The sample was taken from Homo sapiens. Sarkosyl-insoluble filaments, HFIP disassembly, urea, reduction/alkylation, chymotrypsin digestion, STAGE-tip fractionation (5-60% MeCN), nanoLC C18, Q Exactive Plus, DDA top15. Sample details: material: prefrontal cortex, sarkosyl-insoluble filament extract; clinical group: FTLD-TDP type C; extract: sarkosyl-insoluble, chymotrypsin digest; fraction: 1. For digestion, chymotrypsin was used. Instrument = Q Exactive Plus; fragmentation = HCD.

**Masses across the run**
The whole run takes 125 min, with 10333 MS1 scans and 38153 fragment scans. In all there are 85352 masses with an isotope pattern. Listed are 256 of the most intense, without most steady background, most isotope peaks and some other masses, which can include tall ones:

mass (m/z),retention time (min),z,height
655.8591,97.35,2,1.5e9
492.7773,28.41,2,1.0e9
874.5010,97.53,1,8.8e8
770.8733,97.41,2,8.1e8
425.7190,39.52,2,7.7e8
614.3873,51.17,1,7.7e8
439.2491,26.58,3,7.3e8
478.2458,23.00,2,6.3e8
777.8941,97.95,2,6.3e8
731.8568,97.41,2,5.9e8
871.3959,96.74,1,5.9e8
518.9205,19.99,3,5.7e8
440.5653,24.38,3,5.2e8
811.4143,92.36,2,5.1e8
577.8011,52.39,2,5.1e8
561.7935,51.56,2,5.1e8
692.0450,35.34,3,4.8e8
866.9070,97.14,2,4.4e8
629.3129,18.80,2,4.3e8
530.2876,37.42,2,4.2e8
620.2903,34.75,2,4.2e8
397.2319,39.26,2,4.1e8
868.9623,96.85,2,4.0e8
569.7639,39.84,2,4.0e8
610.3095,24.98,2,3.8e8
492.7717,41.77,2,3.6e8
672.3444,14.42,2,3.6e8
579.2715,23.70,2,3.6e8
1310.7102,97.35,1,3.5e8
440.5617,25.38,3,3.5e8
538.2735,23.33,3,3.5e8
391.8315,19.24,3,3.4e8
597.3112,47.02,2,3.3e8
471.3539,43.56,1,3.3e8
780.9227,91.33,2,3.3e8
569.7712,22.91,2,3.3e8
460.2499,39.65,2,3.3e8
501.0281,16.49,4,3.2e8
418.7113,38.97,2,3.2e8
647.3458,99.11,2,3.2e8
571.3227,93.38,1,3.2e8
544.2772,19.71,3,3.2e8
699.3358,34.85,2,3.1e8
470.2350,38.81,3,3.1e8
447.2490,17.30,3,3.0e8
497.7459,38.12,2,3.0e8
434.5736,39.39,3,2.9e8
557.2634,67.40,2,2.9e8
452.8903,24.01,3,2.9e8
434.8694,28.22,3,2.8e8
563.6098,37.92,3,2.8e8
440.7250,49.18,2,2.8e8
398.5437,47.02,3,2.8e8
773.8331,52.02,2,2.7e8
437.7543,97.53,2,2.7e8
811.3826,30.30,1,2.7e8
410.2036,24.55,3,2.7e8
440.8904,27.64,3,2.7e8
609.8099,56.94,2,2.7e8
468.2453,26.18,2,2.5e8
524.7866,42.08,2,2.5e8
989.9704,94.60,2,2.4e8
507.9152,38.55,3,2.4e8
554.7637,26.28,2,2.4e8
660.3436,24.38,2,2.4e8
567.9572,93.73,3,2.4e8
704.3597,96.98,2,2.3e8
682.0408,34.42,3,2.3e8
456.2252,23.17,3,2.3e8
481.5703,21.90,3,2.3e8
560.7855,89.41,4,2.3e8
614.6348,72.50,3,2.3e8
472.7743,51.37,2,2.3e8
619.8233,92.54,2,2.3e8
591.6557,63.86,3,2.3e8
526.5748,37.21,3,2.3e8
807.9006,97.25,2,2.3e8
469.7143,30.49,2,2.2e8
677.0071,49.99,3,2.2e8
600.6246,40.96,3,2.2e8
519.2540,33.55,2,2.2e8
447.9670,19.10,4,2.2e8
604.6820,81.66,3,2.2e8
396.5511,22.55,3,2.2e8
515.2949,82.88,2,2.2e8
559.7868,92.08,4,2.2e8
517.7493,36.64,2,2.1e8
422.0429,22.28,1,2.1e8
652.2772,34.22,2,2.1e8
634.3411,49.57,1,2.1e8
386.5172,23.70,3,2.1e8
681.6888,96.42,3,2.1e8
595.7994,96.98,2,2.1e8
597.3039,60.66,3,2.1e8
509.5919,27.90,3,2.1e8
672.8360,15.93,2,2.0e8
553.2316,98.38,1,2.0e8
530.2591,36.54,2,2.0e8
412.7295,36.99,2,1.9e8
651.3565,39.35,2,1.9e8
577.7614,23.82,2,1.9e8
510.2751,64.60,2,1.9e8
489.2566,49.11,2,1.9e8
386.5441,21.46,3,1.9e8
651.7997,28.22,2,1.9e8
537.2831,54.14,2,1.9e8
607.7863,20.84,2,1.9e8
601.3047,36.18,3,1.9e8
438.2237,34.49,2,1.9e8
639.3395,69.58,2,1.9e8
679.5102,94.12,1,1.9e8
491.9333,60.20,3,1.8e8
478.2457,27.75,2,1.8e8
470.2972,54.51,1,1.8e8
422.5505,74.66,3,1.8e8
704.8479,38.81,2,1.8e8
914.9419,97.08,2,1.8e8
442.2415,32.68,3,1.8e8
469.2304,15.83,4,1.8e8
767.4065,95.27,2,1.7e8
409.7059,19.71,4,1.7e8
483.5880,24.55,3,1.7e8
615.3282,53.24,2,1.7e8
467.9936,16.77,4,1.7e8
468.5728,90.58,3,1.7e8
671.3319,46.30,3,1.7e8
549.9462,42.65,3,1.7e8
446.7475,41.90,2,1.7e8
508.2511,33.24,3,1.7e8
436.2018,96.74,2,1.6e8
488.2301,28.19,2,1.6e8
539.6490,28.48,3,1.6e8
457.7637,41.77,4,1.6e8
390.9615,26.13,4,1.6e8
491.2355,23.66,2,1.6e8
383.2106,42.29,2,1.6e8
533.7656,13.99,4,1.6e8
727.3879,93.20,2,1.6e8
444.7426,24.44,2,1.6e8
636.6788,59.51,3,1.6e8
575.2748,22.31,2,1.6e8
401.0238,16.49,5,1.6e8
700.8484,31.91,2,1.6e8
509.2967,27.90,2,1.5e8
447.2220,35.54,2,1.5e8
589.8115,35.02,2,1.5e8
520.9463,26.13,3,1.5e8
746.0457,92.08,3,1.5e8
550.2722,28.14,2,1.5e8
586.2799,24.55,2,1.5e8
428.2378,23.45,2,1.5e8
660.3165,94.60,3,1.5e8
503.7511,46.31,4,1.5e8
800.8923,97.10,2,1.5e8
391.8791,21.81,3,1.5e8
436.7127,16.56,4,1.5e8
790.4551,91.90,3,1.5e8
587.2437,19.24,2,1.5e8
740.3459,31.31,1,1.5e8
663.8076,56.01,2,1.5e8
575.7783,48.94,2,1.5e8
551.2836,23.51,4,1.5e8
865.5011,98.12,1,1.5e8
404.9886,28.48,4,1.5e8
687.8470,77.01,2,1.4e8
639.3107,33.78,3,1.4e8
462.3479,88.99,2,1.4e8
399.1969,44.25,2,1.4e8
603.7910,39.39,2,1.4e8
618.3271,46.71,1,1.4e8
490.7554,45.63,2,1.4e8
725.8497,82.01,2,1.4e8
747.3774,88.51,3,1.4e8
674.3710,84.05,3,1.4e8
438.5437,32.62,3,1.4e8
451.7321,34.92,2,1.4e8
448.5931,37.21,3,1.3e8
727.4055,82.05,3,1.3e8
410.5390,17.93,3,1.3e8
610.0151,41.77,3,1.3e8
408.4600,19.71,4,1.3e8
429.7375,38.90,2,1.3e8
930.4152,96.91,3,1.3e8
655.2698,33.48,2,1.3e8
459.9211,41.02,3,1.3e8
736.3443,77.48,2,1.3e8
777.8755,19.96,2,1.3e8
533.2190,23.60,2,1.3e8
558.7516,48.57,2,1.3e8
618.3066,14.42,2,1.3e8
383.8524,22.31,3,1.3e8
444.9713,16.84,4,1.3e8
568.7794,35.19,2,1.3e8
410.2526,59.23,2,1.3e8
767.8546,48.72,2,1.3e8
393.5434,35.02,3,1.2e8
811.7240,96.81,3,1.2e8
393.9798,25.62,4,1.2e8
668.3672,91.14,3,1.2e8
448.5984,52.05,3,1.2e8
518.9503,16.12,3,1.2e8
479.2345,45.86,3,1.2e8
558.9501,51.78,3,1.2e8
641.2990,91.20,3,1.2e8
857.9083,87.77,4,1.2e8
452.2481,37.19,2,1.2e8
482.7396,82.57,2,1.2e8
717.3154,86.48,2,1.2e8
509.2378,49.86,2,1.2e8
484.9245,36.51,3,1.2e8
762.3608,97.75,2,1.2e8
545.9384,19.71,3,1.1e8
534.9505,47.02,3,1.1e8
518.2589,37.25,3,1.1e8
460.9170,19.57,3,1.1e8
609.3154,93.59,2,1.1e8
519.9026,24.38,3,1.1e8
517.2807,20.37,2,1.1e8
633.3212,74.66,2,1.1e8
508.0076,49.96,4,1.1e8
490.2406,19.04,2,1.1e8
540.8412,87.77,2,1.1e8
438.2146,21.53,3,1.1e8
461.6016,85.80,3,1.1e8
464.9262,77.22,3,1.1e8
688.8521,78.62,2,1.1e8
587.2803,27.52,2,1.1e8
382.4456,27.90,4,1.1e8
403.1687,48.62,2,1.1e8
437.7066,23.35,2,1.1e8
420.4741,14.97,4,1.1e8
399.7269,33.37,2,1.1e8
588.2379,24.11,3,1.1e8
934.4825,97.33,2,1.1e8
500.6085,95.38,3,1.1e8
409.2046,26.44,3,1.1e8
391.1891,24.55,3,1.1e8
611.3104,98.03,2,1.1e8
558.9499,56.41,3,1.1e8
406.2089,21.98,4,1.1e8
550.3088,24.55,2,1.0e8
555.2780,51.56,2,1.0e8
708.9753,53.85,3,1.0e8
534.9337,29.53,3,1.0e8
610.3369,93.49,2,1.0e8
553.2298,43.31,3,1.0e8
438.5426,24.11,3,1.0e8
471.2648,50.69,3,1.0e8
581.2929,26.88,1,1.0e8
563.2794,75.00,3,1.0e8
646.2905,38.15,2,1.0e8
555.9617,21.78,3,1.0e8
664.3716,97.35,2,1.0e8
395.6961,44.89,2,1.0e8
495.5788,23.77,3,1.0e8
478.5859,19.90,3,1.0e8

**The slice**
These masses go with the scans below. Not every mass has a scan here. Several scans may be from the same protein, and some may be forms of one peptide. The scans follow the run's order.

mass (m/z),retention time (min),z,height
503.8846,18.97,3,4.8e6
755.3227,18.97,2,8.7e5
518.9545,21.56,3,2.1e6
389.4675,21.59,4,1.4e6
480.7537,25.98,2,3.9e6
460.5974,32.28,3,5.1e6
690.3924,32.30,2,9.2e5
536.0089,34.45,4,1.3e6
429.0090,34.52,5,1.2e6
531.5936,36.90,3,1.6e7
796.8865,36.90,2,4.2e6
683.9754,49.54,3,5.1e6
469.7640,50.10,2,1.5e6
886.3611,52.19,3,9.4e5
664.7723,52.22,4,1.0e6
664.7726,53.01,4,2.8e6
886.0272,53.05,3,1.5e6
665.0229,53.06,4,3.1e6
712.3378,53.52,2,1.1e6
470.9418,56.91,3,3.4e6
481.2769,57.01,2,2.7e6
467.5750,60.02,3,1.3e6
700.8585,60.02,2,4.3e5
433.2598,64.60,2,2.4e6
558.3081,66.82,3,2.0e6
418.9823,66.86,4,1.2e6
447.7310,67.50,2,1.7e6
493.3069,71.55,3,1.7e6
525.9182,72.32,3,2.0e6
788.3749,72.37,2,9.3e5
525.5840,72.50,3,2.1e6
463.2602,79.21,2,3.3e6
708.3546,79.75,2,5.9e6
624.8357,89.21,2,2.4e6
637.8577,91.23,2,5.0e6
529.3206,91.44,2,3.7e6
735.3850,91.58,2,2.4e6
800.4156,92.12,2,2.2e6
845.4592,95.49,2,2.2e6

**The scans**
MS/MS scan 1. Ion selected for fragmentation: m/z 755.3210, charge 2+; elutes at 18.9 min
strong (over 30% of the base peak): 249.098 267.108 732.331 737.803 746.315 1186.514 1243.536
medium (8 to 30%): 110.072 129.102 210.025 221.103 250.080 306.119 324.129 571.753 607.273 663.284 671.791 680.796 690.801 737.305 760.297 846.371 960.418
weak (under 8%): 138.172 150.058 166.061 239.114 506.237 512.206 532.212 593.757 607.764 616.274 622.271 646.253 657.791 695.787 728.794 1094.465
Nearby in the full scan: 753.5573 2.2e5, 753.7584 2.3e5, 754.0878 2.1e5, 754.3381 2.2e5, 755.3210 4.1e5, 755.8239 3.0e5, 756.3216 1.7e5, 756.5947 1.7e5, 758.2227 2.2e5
Peak annotations: immonium H at 110.072 | y1 at 150.058 | a2 at 239.114 | b2-H2O at 249.098 | b2 at 267.108 | b3-H2O at 306.119 | b3 at 324.129 | y4 at 506.237 | b5-H2O at 532.212 | b10-H2O²⁺ at 571.753 | y10²⁺ at 593.757 | b11-H2O²⁺ at 607.273 | b11-NH3²⁺ at 607.764 | b11²⁺ at 616.274 | y11²⁺ at 622.271 | b6-H2O at 646.253 | b12-H2O²⁺ at 671.791 | b12²⁺ at 680.796 | y12²⁺ at 690.801 | y6 at 732.331 | parent-H2O²⁺ at 746.315 | b7-H2O at 760.297 | y7 at 846.371 | y8 at 960.418 | y10 at 1186.514 | y11 at 1243.536
Hits:
#1 EHGPENNPERAEM, very high
From: Ryanodine receptor 2 (RYR2, Q92736)

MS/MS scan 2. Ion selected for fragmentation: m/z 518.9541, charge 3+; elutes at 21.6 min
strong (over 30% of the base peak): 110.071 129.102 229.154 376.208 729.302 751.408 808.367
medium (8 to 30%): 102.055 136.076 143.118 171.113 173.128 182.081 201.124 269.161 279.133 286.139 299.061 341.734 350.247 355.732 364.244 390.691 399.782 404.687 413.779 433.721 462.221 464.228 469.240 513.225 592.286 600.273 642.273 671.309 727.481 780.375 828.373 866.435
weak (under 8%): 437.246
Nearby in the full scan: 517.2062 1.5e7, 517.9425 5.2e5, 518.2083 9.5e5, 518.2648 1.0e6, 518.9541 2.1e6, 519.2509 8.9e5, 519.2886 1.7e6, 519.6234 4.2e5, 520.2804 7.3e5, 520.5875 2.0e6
Peak annotations: immonium E at 102.055 | immonium H at 110.071 | b2²⁺ at 129.102 | y2 at 269.161 | b7-NH3²⁺ at 355.732 | b7²⁺ at 364.244 | b8²⁺ at 413.779 | y8²⁺ at 464.228 | y4 at 513.225 | y5 at 642.273 | b7 at 727.481 | y6 at 729.302 | y7 at 828.373
Hits:
#1 KKKAATVVSEEDHL, very high
From: Ryanodine receptor 2 (RYR2, Q92736)

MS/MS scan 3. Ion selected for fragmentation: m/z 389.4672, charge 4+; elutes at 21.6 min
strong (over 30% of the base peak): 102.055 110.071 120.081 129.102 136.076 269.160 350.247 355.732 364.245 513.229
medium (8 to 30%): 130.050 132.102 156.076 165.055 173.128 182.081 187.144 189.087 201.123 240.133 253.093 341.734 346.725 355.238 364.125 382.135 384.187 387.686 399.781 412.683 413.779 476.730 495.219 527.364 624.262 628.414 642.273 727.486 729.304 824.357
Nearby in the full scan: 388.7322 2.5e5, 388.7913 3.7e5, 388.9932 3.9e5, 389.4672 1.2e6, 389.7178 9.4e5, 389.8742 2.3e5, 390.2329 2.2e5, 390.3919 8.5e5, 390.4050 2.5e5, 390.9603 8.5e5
Same neutral mass as scan 2, in a different charge state and at about the same time. The peaks in common include that scan's b2²⁺, b7, b7²⁺, b8²⁺, y2, y4, y5 and y6.
Peak annotations: immonium E at 102.055 | immonium H at 110.071 | b2²⁺ at 129.102 | y1 at 132.102 | int(TV-CO) at 173.128 | int(TV) at 201.123 | int(DH) at 253.093 | y2 at 269.160 | b7-H2O²⁺ at 355.238 | b7-NH3²⁺ at 355.732 | int(EDH-H2O) at 364.125 | b7²⁺ at 364.245 | int(EDH) at 382.135 | y3 at 384.187 | b8²⁺ at 413.779 | y4-H2O at 495.219 | y4 at 513.229 | b5 at 527.364 | y5-H2O at 624.262 | b6 at 628.414 | y5 at 642.273 | b7 at 727.486 | y6 at 729.304
Hits:
#1 KKKAATVVSEEDHL, very high
From: Ryanodine receptor 2 (RYR2, Q92736)

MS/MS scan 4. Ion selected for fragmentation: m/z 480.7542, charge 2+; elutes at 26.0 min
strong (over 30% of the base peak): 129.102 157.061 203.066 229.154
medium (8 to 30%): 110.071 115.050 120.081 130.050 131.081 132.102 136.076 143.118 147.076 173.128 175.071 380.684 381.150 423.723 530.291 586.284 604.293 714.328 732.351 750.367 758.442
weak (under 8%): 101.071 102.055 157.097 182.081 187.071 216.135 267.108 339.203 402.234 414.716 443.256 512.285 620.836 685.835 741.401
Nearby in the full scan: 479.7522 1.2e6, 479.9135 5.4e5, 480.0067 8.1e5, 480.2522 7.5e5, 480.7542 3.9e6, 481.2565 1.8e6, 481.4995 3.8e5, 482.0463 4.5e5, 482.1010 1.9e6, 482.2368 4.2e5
Peak annotations: immonium Q at 101.071 | y1 at 132.102 | a2 at 175.071 | b2 at 203.066 | int(SK) at 216.135 | y2 at 229.154 | y3-H2O at 339.203 | int(SSKV) at 402.234 | b6-H2O at 586.284 | b6 at 604.293 | b7 at 732.351 | y7 at 758.442
Hits:
#1 SDSSKVQPL, very high
From: Ryanodine receptor 2 (RYR2, Q92736)

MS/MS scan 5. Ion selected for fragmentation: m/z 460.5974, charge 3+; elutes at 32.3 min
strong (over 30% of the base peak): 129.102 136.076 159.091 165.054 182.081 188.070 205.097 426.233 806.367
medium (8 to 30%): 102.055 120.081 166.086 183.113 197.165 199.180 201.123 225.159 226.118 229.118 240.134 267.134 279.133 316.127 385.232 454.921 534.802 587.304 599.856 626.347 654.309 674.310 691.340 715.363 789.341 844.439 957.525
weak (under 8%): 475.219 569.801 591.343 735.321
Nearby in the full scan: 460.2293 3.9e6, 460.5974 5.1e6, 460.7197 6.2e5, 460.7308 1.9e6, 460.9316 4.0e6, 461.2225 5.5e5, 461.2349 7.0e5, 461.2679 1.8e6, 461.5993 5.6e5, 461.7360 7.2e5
Peak annotations: immonium E at 102.055 | immonium Y at 136.076 | y1 at 182.081 | b2-NH3 at 225.159 | parent-NH3³⁺ at 454.921 | b9-NH3²⁺ at 534.802 | y9²⁺ at 569.801 | b10-NH3²⁺ at 591.343 | b10²⁺ at 599.856 | y10²⁺ at 626.347
Hits:
#1 KLLSEKEKEIY, high
From: Ryanodine receptor 2 (RYR2, Q92736)
Further peaks fit a co-eluting peptide: LDKTEQW/2 at m/z 460.23, with y1 at 205.097 | b2 at 229.118 | b5 at 587.304 | y5 at 691.340 | b6 at 715.363 | y6 at 806.367

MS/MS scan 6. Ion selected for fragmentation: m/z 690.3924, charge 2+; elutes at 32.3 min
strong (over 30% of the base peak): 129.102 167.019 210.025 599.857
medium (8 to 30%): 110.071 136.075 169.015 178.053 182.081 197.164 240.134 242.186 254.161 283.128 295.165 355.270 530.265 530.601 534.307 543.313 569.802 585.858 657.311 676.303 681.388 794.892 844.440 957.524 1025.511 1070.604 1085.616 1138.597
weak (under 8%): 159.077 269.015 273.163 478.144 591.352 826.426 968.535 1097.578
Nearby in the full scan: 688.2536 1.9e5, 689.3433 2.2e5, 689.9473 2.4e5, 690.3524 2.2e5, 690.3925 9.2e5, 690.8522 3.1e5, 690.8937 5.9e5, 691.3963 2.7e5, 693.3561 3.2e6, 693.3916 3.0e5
Same neutral mass as scan 5, in a different charge state and at about the same time. Recurring here: scan 5's b10²⁺, y1 and y9²⁺.
Peak annotations: immonium Y at 136.075 | y1 at 182.081 | b2 at 242.186 | y2 at 295.165 | b3 at 355.270 | b9-H2O²⁺ at 534.307 | b9²⁺ at 543.313 | y9²⁺ at 569.802 | b10²⁺ at 599.857 | parent-H2O²⁺ at 681.388 | y8 at 1025.511 | b9 at 1085.616 | y9 at 1138.597
Hits:
#1 KLLSEKEKEIY, high
From: Ryanodine receptor 2 (RYR2, Q92736)

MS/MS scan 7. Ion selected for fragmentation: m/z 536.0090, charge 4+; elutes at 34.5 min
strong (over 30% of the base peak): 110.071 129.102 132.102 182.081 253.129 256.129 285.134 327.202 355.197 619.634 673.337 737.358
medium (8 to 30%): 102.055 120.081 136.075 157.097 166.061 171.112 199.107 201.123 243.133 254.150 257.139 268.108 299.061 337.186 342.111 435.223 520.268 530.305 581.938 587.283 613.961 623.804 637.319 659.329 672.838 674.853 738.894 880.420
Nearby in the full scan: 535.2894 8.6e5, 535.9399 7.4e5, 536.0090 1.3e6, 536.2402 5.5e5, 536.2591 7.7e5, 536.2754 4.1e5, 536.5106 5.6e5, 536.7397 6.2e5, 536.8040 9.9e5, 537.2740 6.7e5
Peak annotations: immonium E at 102.055 | immonium H at 110.071 | immonium F at 120.081 | y1 at 132.102 | a2 at 257.139 | b2 at 285.134 | y8²⁺ at 520.268 | y4 at 530.305 | y14³⁺ at 587.283 | y15³⁺ at 619.634 | y14²⁺ at 880.420
Hits:
#1 FHPPDEHLEHEDKQNRL, high
From: Ryanodine receptor 2 (RYR2, Q92736)

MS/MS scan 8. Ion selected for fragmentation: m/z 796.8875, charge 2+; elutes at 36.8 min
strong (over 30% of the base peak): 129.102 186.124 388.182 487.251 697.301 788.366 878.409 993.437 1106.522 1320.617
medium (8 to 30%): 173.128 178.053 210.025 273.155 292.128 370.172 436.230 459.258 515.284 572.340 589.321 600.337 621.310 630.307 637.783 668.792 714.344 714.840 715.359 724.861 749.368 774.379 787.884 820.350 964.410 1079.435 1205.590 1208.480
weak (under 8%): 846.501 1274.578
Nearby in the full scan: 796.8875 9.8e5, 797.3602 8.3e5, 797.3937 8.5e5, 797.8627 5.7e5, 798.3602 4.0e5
Peak annotations: int(GK) at 186.124 | b3 at 273.155 | b4-H2O at 370.172 | b4 at 388.182 | y3 at 436.230 | a5 at 459.258 | b5 at 487.251 | a6 at 572.340 | b6 at 600.337 | y5 at 621.310 | b13²⁺ at 714.344 | b13²⁺ iso1 at 714.840 | b7 at 715.359 | y12²⁺ at 724.861 | y6 at 749.368 | parent-H2O²⁺ at 787.884 | parent-NH3²⁺ at 788.366 | y7 at 878.409 | y8 at 993.437 | y9 at 1106.522 | y10 at 1205.590 | y11 at 1320.617
Hits:
#1 SGKDVIDEQGQRNF, very high
From: Ryanodine receptor 2 (RYR2, Q92736)
Further peaks fit a co-eluting peptide: SLGKEDGSGDRGDGPF/2 at m/z 797.36, with b5 at 515.284 | b6 at 630.307 | y10 at 964.410 | y11 at 1079.435 | y12 at 1208.480

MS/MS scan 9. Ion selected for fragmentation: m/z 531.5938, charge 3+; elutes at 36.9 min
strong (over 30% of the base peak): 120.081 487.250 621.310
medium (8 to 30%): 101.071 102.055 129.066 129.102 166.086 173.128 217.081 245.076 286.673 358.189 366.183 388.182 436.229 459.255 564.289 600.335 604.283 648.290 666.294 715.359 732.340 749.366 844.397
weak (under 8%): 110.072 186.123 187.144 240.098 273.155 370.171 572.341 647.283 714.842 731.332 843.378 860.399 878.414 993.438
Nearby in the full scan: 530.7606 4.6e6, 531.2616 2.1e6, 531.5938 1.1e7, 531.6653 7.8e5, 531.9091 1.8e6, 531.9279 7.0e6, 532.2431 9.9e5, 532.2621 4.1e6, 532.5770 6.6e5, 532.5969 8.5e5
The same neutral mass as scan 8, at another charge and at about the same time. The peaks in common include that scan's b5, b6, b7, y3, y5, y6, y7 and y8.
Peak annotations: immonium Q at 101.071 | immonium E at 102.055 | immonium F at 120.081 | y1 at 166.086 | int(GK) at 186.123 | int(DE-CO) at 217.081 | int(DE) at 245.076 | b3 at 273.155 | b4-H2O at 370.171 | b4 at 388.182 | y3 at 436.229 | a5 at 459.255 | b5 at 487.250 | y4 at 564.289 | a6 at 572.341 | b6 at 600.335 | y5-NH3 at 604.283 | y5 at 621.310 | b7 at 715.359 | y6-NH3 at 732.340 | y6 at 749.366 | b8 at 844.397 | y7-H2O at 860.399 | y7 at 878.414 | y8 at 993.438
Hits:
#1 SGKDVIDEQGQRNF, very high
From: Ryanodine receptor 2 (RYR2, Q92736)

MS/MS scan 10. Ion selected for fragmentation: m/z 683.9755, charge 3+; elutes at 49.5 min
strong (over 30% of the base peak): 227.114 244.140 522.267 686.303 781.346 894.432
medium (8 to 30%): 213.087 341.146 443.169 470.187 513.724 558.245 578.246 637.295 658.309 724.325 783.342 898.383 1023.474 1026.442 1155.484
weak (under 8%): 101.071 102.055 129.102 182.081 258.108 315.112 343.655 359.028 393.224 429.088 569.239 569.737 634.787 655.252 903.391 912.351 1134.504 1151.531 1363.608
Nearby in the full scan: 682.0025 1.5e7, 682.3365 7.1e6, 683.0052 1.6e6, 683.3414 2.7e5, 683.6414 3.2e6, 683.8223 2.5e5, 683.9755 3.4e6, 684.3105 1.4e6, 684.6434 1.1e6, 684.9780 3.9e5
Peak annotations: immonium Q at 101.071 | immonium E at 102.055 | int(PD) at 213.087 | b2-NH3 at 227.114 | b2 at 244.140 | int(QE) at 258.108 | int(PGC[Carbamidomethyl]) at 315.112 | int(QPD) at 341.146 | b6²⁺ at 343.655 | y3 at 393.224 | int(PGC[Carbamidomethyl]Q) at 443.169 | int(PDQE) at 470.187 | b9²⁺ at 513.724 | y4 at 522.267 | b5 at 558.245 | b10-H2O²⁺ at 569.239 | b10-NH3²⁺ at 569.737 | b10²⁺ at 578.246 | b11²⁺ at 634.787 | y5 at 637.295 | int(PGC[Carbamidomethyl]QPD) at 655.252 | a6 at 658.309 | b6 at 686.303 | y6 at 724.325 | y7 at 781.346 | y8 at 894.432 | b8 at 898.383 | y16²⁺ at 903.391 | y9 at 1023.474 | b9 at 1026.442 | y10-NH3 at 1134.504 | y10 at 1151.531 | b10 at 1155.484 | y12 at 1363.608
Hits:
#1 SRPGC[Carbamidomethyl]QPDQELGSDERAF picked at isotope +1, very high
From: Ryanodine receptor 2 (RYR2, Q92736)

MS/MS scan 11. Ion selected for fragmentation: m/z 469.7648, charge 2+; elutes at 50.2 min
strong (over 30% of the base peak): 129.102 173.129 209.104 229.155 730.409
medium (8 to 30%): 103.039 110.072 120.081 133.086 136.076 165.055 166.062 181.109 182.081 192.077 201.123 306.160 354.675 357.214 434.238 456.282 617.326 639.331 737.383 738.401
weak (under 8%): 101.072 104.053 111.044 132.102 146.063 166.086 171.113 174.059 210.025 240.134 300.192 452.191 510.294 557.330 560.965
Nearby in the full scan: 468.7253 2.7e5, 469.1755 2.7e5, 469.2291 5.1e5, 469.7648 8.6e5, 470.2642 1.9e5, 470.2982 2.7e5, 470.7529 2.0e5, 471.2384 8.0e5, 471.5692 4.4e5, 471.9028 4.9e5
Peak annotations: immonium Y at 136.076 | a2 at 173.129 | y1 at 182.081 | b2 at 201.123 | b3 at 300.192 | int(VEK) at 357.214 | int(VEKV) at 456.282 | y4 at 510.294 | b5 at 557.330 | y5 at 639.331 | y6 at 738.401
Hits:
#1 SLVEKVTY, high
From: Ryanodine receptor 2 (RYR2, Q92736)

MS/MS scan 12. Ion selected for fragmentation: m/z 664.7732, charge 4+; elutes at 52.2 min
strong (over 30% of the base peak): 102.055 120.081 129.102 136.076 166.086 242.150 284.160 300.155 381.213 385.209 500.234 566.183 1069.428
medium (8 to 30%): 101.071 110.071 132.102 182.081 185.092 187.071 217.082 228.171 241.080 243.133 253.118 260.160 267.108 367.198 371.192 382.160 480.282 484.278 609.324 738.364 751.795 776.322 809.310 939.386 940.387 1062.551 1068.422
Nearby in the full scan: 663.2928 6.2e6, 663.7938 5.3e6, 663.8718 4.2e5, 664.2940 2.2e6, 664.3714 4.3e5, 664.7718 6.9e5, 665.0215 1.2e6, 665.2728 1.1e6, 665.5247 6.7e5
Peak annotations: immonium E at 102.055 | immonium H at 110.071 | immonium F at 120.081 | y1 at 166.086 | b2 at 187.071 | y2 at 253.118 | b3 at 300.155 | y3 at 381.213 | y4 at 480.282 | y5 at 609.324 | y6 at 738.364 | b13²⁺ at 751.795 | b14²⁺ at 809.310
Hits:
#1 ADIMAKSC[Carbamidomethyl]HDEEDDDGEEEVKSF, high
From: Ryanodine receptor 2 (RYR2, Q92736)

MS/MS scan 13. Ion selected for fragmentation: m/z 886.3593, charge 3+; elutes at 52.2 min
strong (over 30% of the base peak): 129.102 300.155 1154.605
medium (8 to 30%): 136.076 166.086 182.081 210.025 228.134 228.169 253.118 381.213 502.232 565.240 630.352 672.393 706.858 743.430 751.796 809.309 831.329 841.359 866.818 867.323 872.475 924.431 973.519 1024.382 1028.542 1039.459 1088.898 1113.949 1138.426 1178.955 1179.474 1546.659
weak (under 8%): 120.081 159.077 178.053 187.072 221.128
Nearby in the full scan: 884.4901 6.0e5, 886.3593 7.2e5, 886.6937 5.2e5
Peak annotations: immonium F at 120.081 | a2 at 159.077 | y1 at 166.086 | b2 at 187.072 | y2 at 253.118 | b3 at 300.155 | y3 at 381.213 | b5 at 502.232 | b10²⁺ at 565.240 | b13²⁺ at 751.796 | b14²⁺ at 809.309 | b15²⁺ at 866.818 | b15²⁺ iso1 at 867.323 | y8 at 924.431 | b18²⁺ at 1024.382 | y9 at 1039.459 | b19²⁺ at 1088.898 | b20²⁺ at 1138.426 | y20²⁺ at 1178.955
Hits:
#1 ADIMAKSC[Carbamidomethyl]HDEEDDDGEEEVKSF picked at isotope +1, very high
From: Ryanodine receptor 2 (RYR2, Q92736)

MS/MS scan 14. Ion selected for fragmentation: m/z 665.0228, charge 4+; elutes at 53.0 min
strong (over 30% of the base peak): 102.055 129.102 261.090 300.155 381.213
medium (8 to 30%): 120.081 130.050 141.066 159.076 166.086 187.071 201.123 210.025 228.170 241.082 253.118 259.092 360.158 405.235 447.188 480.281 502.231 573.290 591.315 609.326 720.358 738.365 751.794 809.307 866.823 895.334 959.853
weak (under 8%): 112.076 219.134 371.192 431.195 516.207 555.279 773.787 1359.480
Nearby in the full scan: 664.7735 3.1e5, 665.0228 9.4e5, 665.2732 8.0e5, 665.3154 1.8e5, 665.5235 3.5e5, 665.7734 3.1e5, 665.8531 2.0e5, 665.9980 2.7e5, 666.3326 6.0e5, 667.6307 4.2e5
Peak annotations: immonium E at 102.055 | immonium F at 120.081 | a2 at 159.076 | y1 at 166.086 | b2 at 187.071 | int(VK) at 228.170 | int(EE-H2O) at 241.082 | y2 at 253.118 | int(EE) at 259.092 | b3 at 300.155 | int(DIM) at 360.158 | y3 at 381.213 | b4 at 431.195 | y4 at 480.281 | b5 at 502.231 | y5-H2O at 591.315 | y5 at 609.326 | y6-H2O at 720.358 | y6 at 738.365 | b13²⁺ at 751.794 | b14²⁺ at 809.307 | b15²⁺ at 866.823 | b16²⁺ at 895.334 | b17²⁺ at 959.853
Hits:
#1 ADIMAKSC[Carbamidomethyl]HDEEDDDGEEEVKSF picked at isotope +1, very high
From: Ryanodine receptor 2 (RYR2, Q92736)

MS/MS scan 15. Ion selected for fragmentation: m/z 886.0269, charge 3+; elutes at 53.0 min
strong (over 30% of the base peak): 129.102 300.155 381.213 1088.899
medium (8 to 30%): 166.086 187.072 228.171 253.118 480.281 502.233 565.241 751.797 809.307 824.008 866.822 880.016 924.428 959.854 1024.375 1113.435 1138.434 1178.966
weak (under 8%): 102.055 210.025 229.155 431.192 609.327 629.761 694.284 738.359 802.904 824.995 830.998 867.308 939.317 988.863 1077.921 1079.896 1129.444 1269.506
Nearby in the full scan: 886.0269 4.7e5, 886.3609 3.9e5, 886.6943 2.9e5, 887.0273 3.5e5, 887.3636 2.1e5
The same neutral mass as scan 12, in a different charge state. The peaks in common include scan 12's b13²⁺, b14²⁺, y1, y2, y3, y4, y5 and y6.
Peak annotations: immonium E at 102.055 | y1 at 166.086 | b2 at 187.072 | int(VK) at 228.171 | y2 at 253.118 | b3 at 300.155 | y3 at 381.213 | b4 at 431.192 | y4 at 480.281 | b5 at 502.233 | b10²⁺ at 565.241 | y5 at 609.327 | b11²⁺ at 629.761 | b12²⁺ at 694.284 | y6 at 738.359 | b13²⁺ at 751.797 | b14²⁺ at 809.307 | y21³⁺ at 824.008 | b15²⁺ at 866.822 | parent-H2O³⁺ at 880.016 | y8 at 924.428 | b17²⁺ at 959.854 | b18²⁺ at 1024.375 | y18²⁺ at 1077.921 | b19-H2O²⁺ at 1079.896 | b19²⁺ at 1088.899 | y19²⁺ at 1113.435 | b20²⁺ at 1138.434 | y20²⁺ at 1178.966 | y11 at 1269.506
Hits:
#1 ADIMAKSC[Carbamidomethyl]HDEEDDDGEEEVKSF, very high
From: Ryanodine receptor 2 (RYR2, Q92736)

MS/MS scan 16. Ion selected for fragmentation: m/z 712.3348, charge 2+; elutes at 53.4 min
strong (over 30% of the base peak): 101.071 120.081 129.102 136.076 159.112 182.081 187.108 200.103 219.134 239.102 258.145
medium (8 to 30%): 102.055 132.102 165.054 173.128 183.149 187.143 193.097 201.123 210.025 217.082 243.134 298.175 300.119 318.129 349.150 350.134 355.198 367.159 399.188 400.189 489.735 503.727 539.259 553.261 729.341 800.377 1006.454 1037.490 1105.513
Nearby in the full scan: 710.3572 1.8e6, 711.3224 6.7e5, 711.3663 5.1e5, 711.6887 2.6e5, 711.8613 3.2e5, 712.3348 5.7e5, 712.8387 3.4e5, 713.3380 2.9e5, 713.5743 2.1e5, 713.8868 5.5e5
Peak annotations: immonium Q at 101.071 | immonium E at 102.055 | immonium Y at 136.076 | a2 at 159.112 | y1 at 182.081 | b2 at 187.108 | y2 at 239.102 | b3 at 258.145 | int(PIS) at 298.175 | y3-H2O at 349.150 | y3-NH3 at 350.134 | b4 at 355.198 | y3 at 367.159
Hits:
#1 SVAPISSGSEAAQGY, high
From: Ryanodine receptor 2 (RYR2, Q92736)

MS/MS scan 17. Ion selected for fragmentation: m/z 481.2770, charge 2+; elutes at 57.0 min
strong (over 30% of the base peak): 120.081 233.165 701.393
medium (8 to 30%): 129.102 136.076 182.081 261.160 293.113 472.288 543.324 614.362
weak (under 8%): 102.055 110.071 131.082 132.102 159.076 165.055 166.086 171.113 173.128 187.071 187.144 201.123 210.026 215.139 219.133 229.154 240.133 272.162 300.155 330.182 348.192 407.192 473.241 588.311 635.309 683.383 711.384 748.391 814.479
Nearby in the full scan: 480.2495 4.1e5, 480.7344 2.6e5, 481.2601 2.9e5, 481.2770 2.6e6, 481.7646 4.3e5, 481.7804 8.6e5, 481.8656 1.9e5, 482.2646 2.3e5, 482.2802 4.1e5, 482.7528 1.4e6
Peak annotations: immonium F at 120.081 | int(SA-CO) at 131.082 | y1 at 132.102 | int(SA) at 159.076 | int(LS-CO) at 173.128 | int(LS) at 201.123 | y2 at 229.154 | a2 at 233.165 | b2 at 261.160 | int(LSA) at 272.162 | b3-H2O at 330.182 | b3 at 348.192 | y4 at 472.288 | y5 at 543.324 | y6 at 614.362 | y7-H2O at 683.383 | y7 at 701.393 | y8 at 814.479
Hits:
#1 FLSAASRPL, very high
From: Ryanodine receptor 2 (RYR2, Q92736)

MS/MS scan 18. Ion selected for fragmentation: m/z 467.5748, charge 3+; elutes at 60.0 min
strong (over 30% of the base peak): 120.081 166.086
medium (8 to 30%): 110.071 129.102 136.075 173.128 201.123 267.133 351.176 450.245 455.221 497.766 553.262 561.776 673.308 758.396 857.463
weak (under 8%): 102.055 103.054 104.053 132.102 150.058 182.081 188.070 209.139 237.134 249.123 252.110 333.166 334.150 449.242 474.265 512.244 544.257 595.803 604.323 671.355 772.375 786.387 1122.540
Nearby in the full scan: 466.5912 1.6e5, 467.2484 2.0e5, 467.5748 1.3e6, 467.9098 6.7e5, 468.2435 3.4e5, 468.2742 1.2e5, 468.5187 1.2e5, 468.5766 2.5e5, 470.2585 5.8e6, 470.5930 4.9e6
Peak annotations: immonium M at 104.053 | immonium H at 110.071 | immonium F at 120.081 | y1 at 166.086 | int(HV-CO) at 209.139 | int(HV) at 237.134 | int(NH) at 252.110 | b3-H2O at 333.166 | b3-NH3 at 334.150 | b3 at 351.176 | b4 at 450.245 | b10-NH3²⁺ at 553.262 | b10²⁺ at 561.776 | b10 at 1122.540
Hits:
#1 VNHVSSMRPNIF, high
From: Ryanodine receptor 2 (RYR2, Q92736)

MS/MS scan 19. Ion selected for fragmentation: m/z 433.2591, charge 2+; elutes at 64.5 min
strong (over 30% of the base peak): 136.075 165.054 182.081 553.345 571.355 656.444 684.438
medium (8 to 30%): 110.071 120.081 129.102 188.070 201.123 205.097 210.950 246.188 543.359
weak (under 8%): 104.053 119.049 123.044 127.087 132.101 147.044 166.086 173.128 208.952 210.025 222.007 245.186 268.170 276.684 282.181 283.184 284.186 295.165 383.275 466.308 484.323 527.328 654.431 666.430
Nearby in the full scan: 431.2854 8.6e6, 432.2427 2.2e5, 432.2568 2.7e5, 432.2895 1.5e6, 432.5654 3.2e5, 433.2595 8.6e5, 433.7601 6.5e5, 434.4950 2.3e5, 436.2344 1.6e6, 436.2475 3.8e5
Peak annotations: immonium Y at 136.075 | int(SL-CO) at 173.128 | y1 at 182.081 | int(SL) at 201.123 | y2 at 295.165 | b3 at 383.275 | b4-H2O at 466.308 | b4 at 484.323 | a5 at 543.359 | b5-H2O at 553.345 | b5 at 571.355 | a6 at 656.444 | b6-H2O at 666.430 | b6 at 684.438
Hits:
#1 RILTSLY, high
From: Ryanodine receptor 2 (RYR2, Q92736)

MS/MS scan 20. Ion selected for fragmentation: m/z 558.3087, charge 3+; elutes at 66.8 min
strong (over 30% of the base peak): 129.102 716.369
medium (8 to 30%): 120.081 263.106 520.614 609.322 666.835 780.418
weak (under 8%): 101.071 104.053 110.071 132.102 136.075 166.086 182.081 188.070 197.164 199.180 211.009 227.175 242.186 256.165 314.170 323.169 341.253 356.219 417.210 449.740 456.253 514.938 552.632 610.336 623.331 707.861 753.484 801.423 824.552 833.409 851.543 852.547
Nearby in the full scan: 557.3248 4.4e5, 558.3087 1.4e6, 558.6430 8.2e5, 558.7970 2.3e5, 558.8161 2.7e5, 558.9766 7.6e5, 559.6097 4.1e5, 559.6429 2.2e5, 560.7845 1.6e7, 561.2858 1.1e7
Peak annotations: immonium Q at 101.071 | b2 at 242.186 | int(VDV) at 314.170 | b3 at 341.253 | y13³⁺ at 520.614 | parent-NH3³⁺ at 552.632 | y10²⁺ at 609.322 | y11²⁺ at 666.835 | y12-NH3²⁺ at 707.861 | y12²⁺ at 716.369 | y13²⁺ at 780.418
Hits:
#1 LKVDVSRISERQGW, high
From: Ryanodine receptor 2 (RYR2, Q92736)

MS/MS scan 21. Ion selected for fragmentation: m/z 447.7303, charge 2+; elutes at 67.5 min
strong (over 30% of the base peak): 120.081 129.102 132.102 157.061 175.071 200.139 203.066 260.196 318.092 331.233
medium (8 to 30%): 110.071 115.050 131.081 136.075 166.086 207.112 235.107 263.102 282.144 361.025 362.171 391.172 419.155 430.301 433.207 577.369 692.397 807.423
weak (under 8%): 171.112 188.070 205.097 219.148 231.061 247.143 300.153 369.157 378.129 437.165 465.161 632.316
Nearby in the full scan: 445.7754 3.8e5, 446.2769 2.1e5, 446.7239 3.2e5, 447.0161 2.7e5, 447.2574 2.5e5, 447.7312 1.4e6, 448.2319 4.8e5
Peak annotations: immonium F at 120.081 | y1 at 132.102 | int(VA) at 171.112 | a2 at 175.071 | int(AK) at 200.139 | b2 at 203.066 | int(FV-CO) at 219.148 | int(DD) at 231.061 | int(DF-CO) at 235.107 | int(FV) at 247.143 | y2 at 260.196 | int(DF) at 263.102 | b3 at 318.092 | y3 at 331.233 | int(DFV) at 362.171 | int(DDF) at 378.129 | y4 at 430.301 | int(DFVA) at 433.207 | a4 at 437.165 | b4 at 465.161 | y5 at 577.369 | y6 at 692.397 | y7 at 807.423
Hits:
#1 SDDFVAKL, very high
From: Ryanodine receptor 2 (RYR2, Q92736)

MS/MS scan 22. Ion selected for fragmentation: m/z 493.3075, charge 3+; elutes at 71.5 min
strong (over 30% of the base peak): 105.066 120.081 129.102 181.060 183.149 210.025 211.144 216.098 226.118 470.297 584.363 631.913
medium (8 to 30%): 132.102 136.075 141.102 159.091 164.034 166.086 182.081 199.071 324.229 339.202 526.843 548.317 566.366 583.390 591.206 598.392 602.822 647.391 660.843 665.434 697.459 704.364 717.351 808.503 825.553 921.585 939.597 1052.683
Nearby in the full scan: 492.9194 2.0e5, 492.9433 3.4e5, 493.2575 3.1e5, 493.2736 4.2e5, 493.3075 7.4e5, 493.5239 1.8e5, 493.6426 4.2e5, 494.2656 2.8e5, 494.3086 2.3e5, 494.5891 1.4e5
Peak annotations: y1 at 132.102 | b2-NH3 at 199.071 | b2 at 216.098 | int(PII) at 324.229 | int(QPI) at 339.202 | y4 at 470.297 | y9²⁺ at 526.843 | int(PIINK) at 566.366 | y10²⁺ at 583.390 | y5 at 598.392 | y11²⁺ at 631.913 | int(PIINKV) at 665.434 | y6 at 697.459 | y7 at 825.553 | y8 at 939.597 | y9 at 1052.683
Hits:
#1 SQPIINKVKPQLL, very high
From: Ryanodine receptor 2 (RYR2, Q92736)

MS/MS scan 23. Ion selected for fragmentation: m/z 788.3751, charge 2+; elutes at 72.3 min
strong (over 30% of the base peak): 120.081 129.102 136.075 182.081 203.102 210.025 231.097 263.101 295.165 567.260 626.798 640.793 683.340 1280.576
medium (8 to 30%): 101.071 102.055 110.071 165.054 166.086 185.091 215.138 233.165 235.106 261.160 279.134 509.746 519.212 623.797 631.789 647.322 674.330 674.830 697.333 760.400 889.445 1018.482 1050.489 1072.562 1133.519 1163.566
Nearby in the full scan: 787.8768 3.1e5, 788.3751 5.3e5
Peak annotations: immonium E at 102.055 | immonium F at 120.081 | immonium Y at 136.075 | y1 at 182.081 | a2 at 203.102 | b2 at 231.097 | int(FL-CO) at 233.165 | int(DF-CO) at 235.106 | int(FL) at 261.160 | int(DF) at 263.101 | y2 at 295.165 | b8²⁺ at 509.746 | b9²⁺ at 567.260 | b10-H2O²⁺ at 631.789 | b10²⁺ at 640.793 | b5 at 647.322 | b11²⁺ at 697.333 | b6 at 760.400 | b7 at 889.445 | b8 at 1018.482 | b9 at 1133.519 | b10 at 1280.576
Hits:
#1 TEKC[Carbamidomethyl]KLEEDFLY picked at isotope +1, very high
From: Ryanodine receptor 2 (RYR2, Q92736)

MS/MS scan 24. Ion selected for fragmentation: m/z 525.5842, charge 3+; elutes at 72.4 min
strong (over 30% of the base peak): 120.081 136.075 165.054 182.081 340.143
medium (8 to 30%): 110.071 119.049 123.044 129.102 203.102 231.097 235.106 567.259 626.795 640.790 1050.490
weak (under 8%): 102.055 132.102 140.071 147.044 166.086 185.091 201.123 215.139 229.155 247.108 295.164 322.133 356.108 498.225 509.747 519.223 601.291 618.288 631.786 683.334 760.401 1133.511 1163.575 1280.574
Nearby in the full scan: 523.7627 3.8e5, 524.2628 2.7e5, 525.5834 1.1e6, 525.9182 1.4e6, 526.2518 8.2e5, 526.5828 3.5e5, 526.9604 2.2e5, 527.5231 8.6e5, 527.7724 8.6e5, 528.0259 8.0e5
Peak annotations: immonium E at 102.055 | immonium F at 120.081 | immonium Y at 136.075 | y1 at 182.081 | a2 at 203.102 | b2 at 231.097 | y2 at 295.164 | b8²⁺ at 509.747 | b4 at 519.223 | b9²⁺ at 567.259 | b10-H2O²⁺ at 631.786 | b10²⁺ at 640.790 | b6 at 760.401 | b9 at 1133.511 | b10 at 1280.574
Hits:
#1 TEKC[Carbamidomethyl]KLEEDFLY, very high
From: Ryanodine receptor 2 (RYR2, Q92736)

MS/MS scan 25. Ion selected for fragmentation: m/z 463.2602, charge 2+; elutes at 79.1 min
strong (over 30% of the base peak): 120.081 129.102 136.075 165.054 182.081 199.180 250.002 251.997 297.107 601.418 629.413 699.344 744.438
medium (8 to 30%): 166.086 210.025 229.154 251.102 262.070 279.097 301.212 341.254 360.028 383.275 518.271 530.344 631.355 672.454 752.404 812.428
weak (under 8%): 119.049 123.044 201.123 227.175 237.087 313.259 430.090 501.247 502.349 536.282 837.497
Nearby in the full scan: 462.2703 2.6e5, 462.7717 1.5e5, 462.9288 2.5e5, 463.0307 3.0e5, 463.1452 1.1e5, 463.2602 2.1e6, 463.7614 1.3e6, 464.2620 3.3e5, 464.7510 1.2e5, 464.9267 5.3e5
Peak annotations: immonium F at 120.081 | immonium Y at 136.075 | y1 at 182.081 | a2 at 199.180 | b2 at 227.175 | y2-H2O at 279.097 | y2 at 297.107 | b3 at 383.275 | a4 at 502.349 | int(RFVD) at 518.271 | b4 at 530.344 | a5 at 601.418 | b5 at 629.413 | y5 at 699.344 | b6 at 744.438 | y6 at 812.428
Hits:
#1 LIRFVDY, very high
From: Ryanodine receptor 2 (RYR2, Q92736)

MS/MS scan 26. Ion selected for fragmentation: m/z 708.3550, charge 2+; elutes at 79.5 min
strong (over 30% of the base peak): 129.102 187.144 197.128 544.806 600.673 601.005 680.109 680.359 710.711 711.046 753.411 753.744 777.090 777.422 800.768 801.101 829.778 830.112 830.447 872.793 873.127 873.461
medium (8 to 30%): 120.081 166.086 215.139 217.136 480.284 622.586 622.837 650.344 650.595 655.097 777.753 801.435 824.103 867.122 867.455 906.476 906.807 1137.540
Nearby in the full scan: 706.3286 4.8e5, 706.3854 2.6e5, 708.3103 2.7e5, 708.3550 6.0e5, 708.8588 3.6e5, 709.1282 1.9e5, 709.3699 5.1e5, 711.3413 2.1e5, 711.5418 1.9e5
Peak annotations: immonium F at 120.081 | y1 at 166.086 | b10 at 1137.540
Hits:
#1 LKEPNPEAEELF, low
From: Ryanodine receptor 2 (RYR2, Q92736), if the peptide is right

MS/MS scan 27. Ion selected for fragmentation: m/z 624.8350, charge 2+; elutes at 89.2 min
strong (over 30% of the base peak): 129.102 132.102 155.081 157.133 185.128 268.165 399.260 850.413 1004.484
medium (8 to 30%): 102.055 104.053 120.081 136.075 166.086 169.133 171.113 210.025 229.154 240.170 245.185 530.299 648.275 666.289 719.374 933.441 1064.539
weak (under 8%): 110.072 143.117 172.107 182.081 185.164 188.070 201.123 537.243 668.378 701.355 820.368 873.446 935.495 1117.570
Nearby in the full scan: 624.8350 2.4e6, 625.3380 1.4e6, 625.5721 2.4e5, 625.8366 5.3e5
Peak annotations: immonium E at 102.055 | immonium M at 104.053 | y1 at 132.102 | immonium Y at 136.075 | int(GL-CO) at 143.117 | int(PG) at 155.081 | a2 at 157.133 | int(GL) at 171.113 | b2 at 185.128 | y2 at 245.185 | int(PGL) at 268.165 | y4 at 399.260 | y5 at 530.299 | b6-H2O at 701.355 | b6 at 719.374 | b7 at 850.413 | y8 at 935.495 | b9 at 1004.484 | y9 at 1064.539 | b10 at 1117.570
Hits:
#1 AIENKYMPGLL, very high
From: Ryanodine receptor 2 (RYR2, Q92736)

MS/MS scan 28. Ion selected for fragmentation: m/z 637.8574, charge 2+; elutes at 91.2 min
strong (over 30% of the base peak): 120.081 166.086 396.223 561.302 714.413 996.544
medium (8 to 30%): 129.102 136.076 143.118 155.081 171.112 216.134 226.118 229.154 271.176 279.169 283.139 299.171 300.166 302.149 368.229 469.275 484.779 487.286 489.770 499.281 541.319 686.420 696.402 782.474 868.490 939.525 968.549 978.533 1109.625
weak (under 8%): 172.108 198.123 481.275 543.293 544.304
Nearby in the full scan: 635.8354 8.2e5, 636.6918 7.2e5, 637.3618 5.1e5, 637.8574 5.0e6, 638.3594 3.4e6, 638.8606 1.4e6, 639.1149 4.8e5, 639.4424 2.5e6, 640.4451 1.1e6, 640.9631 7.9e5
Peak annotations: immonium F at 120.081 | int(VA-CO) at 143.118 | int(PG) at 155.081 | y1 at 166.086 | int(VA) at 171.112 | b2-H2O at 198.123 | b2 at 216.134 | int(PGA) at 226.118 | y2 at 279.169 | int(PGAG) at 283.139 | b3-H2O at 299.171 | int(PGAGL) at 396.223 | b5-H2O at 469.275 | b5 at 487.286 | b12-H2O²⁺ at 489.770 | b6 at 544.304 | y6 at 561.302 | a8 at 686.420 | b8-H2O at 696.402 | b8 at 714.413 | b10 at 868.490 | b11 at 939.525 | a12 at 968.549 | b12-H2O at 978.533 | b12 at 996.544 | b13 at 1109.625
Hits:
#1 SKTVAGGLPGAGLF, very high
From: Ryanodine receptor 2 (RYR2, Q92736)

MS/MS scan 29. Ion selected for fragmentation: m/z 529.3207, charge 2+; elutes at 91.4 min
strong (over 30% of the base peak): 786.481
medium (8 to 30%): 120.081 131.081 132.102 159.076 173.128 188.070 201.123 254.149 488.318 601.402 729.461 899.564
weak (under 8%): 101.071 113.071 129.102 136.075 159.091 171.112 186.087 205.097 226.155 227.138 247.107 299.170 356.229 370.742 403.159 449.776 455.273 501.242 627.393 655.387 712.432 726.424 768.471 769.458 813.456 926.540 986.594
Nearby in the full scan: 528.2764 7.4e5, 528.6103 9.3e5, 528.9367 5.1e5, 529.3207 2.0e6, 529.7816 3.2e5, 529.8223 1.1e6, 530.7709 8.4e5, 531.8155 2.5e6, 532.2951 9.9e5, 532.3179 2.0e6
Peak annotations: immonium Q at 101.071 | a2 at 131.081 | y1 at 132.102 | b2 at 159.076 | int(LG) at 171.112 | int(SL-CO) at 173.128 | int(GQ) at 186.087 | int(SL) at 201.123 | b3-H2O at 254.149 | int(LGQ) at 299.170 | y6-H2O²⁺ at 356.229 | int(GQIR) at 455.273 | y4 at 488.318 | y5 at 601.402 | y6-NH3 at 712.432 | b7 at 726.424 | y6 at 729.461 | y7-H2O at 768.471 | y7-NH3 at 769.458 | y7 at 786.481 | b8 at 813.456 | y8 at 899.564 | b9 at 926.540 | y9 at 986.594
Hits:
#1 ASLGQIRSLL, very high
From: Ryanodine receptor 2 (RYR2, Q92736)

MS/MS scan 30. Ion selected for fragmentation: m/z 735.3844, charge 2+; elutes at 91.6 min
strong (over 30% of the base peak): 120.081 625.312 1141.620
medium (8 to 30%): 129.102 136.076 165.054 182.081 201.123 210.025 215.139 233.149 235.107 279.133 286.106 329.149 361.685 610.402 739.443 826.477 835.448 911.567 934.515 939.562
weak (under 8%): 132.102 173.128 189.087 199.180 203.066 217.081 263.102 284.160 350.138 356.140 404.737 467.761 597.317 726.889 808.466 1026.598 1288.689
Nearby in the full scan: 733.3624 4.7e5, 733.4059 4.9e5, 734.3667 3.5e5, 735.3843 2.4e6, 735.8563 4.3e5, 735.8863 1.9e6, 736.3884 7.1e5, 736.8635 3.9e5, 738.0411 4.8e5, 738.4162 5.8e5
Peak annotations: immonium F at 120.081 | immonium Y at 136.076 | int(SI-CO) at 173.128 | y1 at 182.081 | int(ES-CO) at 189.087 | a2 at 199.180 | int(SI) at 201.123 | int(SD) at 203.066 | int(ES) at 217.081 | int(DF-CO) at 235.107 | int(DF) at 263.102 | y2 at 329.149 | b7-H2O²⁺ at 404.737 | b5 at 610.402 | b6 at 739.443 | b7-H2O at 808.466 | b7 at 826.477 | a8 at 911.567 | b8 at 939.562 | b9 at 1026.598 | b10 at 1141.620 | b11 at 1288.689
Hits:
#1 LLRVQESISDFY, very high
From: Ryanodine receptor 2 (RYR2, Q92736)

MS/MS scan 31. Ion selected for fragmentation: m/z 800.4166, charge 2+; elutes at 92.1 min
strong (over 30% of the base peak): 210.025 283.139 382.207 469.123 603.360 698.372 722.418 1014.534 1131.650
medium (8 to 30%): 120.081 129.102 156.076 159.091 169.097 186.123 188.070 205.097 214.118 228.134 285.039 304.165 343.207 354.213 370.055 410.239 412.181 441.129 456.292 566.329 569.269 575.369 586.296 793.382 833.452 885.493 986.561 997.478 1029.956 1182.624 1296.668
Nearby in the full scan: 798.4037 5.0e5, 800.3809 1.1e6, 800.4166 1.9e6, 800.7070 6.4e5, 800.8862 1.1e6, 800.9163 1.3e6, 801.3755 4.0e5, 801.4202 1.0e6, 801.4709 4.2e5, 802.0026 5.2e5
Peak annotations: immonium F at 120.081 | immonium W at 159.091 | b2-H2O at 169.097 | int(NV-CO) at 186.123 | y1 at 205.097 | int(NV) at 214.118 | int(PGQ) at 283.139 | y2 at 304.165 | b3 at 343.207 | int(PANV) at 382.207 | int(PGQE) at 412.181 | b4 at 456.292 | y5-NH3 at 569.269 | a5 at 575.369 | y5 at 586.296 | b5 at 603.360 | b13²⁺ at 698.372 | b8 at 885.493 | y9 at 997.478 | b9 at 1014.534 | b11 at 1182.624 | b12 at 1296.668
Hits:
#1 SVRIFPGQEPANVW, very high
From: Ryanodine receptor 2 (RYR2, Q92736)

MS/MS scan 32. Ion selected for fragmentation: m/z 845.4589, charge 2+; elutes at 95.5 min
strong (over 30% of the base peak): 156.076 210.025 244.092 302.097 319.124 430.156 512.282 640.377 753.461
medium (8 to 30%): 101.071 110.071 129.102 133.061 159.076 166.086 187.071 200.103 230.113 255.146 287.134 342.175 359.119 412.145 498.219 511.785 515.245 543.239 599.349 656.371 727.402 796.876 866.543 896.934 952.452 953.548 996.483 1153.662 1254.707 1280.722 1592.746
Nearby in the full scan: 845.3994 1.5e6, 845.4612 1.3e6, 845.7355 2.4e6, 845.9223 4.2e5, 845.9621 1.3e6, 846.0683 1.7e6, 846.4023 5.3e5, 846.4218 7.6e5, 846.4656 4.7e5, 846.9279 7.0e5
Peak annotations: immonium Q at 101.071 | y1 at 166.086 | b10-H2O²⁺ at 511.785 | b10-NH3²⁺ at 512.282 | b5 at 599.349 | b6 at 656.371 | b14²⁺ at 727.402 | b9 at 953.548 | b11 at 1153.662 | b12 at 1254.707
Hits:
#1 TRDLLGPTVSLTQAAF, high
From: Ryanodine receptor 2 (RYR2, Q92736)

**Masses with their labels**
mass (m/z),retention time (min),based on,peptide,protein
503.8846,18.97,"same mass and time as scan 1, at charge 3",EHGPENNPERAEM,RYR2
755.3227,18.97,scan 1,EHGPENNPERAEM,RYR2
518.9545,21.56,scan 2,KKKAATVVSEEDHL,RYR2
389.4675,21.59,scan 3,KKKAATVVSEEDHL,RYR2
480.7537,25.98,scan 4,SDSSKVQPL,RYR2
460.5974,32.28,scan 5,KLLSEKEKEIY,RYR2
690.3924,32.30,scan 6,KLLSEKEKEIY,RYR2
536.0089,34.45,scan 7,FHPPDEHLEHEDKQNRL,RYR2
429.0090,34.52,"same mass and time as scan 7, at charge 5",FHPPDEHLEHEDKQNRL,RYR2
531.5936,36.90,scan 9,SGKDVIDEQGQRNF,RYR2
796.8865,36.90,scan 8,SGKDVIDEQGQRNF,RYR2
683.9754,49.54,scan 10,SRPGC[Carbamidomethyl]QPDQELGSDERAF picked at isotope +1,RYR2
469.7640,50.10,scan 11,SLVEKVTY,RYR2
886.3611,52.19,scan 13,ADIMAKSC[Carbamidomethyl]HDEEDDDGEEEVKSF picked at isotope +1,RYR2
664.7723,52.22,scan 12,ADIMAKSC[Carbamidomethyl]HDEEDDDGEEEVKSF,RYR2
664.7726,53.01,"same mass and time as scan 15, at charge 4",ADIMAKSC[Carbamidomethyl]HDEEDDDGEEEVKSF,RYR2
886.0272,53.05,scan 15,ADIMAKSC[Carbamidomethyl]HDEEDDDGEEEVKSF,RYR2
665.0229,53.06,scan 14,ADIMAKSC[Carbamidomethyl]HDEEDDDGEEEVKSF picked at isotope +1,RYR2
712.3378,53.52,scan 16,SVAPISSGSEAAQGY,RYR2
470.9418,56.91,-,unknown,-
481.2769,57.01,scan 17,FLSAASRPL,RYR2
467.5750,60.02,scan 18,VNHVSSMRPNIF,RYR2
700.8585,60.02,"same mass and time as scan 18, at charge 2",VNHVSSMRPNIF,RYR2
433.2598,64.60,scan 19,RILTSLY,RYR2
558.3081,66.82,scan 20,LKVDVSRISERQGW,RYR2
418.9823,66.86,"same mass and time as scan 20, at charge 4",LKVDVSRISERQGW,RYR2
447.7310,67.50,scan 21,SDDFVAKL,RYR2
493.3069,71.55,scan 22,SQPIINKVKPQLL,RYR2
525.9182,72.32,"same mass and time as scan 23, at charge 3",TEKC[Carbamidomethyl]KLEEDFLY picked at isotope +1,RYR2
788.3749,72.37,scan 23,TEKC[Carbamidomethyl]KLEEDFLY picked at isotope +1,RYR2
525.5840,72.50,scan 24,TEKC[Carbamidomethyl]KLEEDFLY,RYR2
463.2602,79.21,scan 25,LIRFVDY,RYR2
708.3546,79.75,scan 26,LKEPNPEAEELF (uncertain),"RYR2, if the peptide is right"
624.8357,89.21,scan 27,AIENKYMPGLL,RYR2
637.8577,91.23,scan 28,SKTVAGGLPGAGLF,RYR2
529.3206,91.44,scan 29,ASLGQIRSLL,RYR2
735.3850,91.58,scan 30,LLRVQESISDFY,RYR2
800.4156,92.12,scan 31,SVRIFPGQEPANVW,RYR2
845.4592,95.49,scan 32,TRDLLGPTVSLTQAAF,RYR2

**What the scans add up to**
- Scans 1, 2, 3, 4, 5, 6, 7, 8, 9, 10, 11, 12, 13, 14, 15, 16, 17, 18, 19, 20, 21, 22, 23, 24, 25, 27, 28, 29, 30, 31 and 32: 24 peptides of Ryanodine receptor 2 (RYR2, Q92736). These scans cover residues 213-227, 463-479, 649-660, 847-862, 1118-1135, 1315-1328, 1429-1442, 1604-1617, 1688-1698, 1929-1936, 2031-2038, 2121-2130, 2748-2756, 2761-2771, 2982-2990, 3132-3138, 3251-3263, 3303-3315, 3327-3340, 3373-3379, 3677-3688, 3692-3714, 3878-3889 and 3893-3906 of its 4967 residues. Scan 26 may belong here too.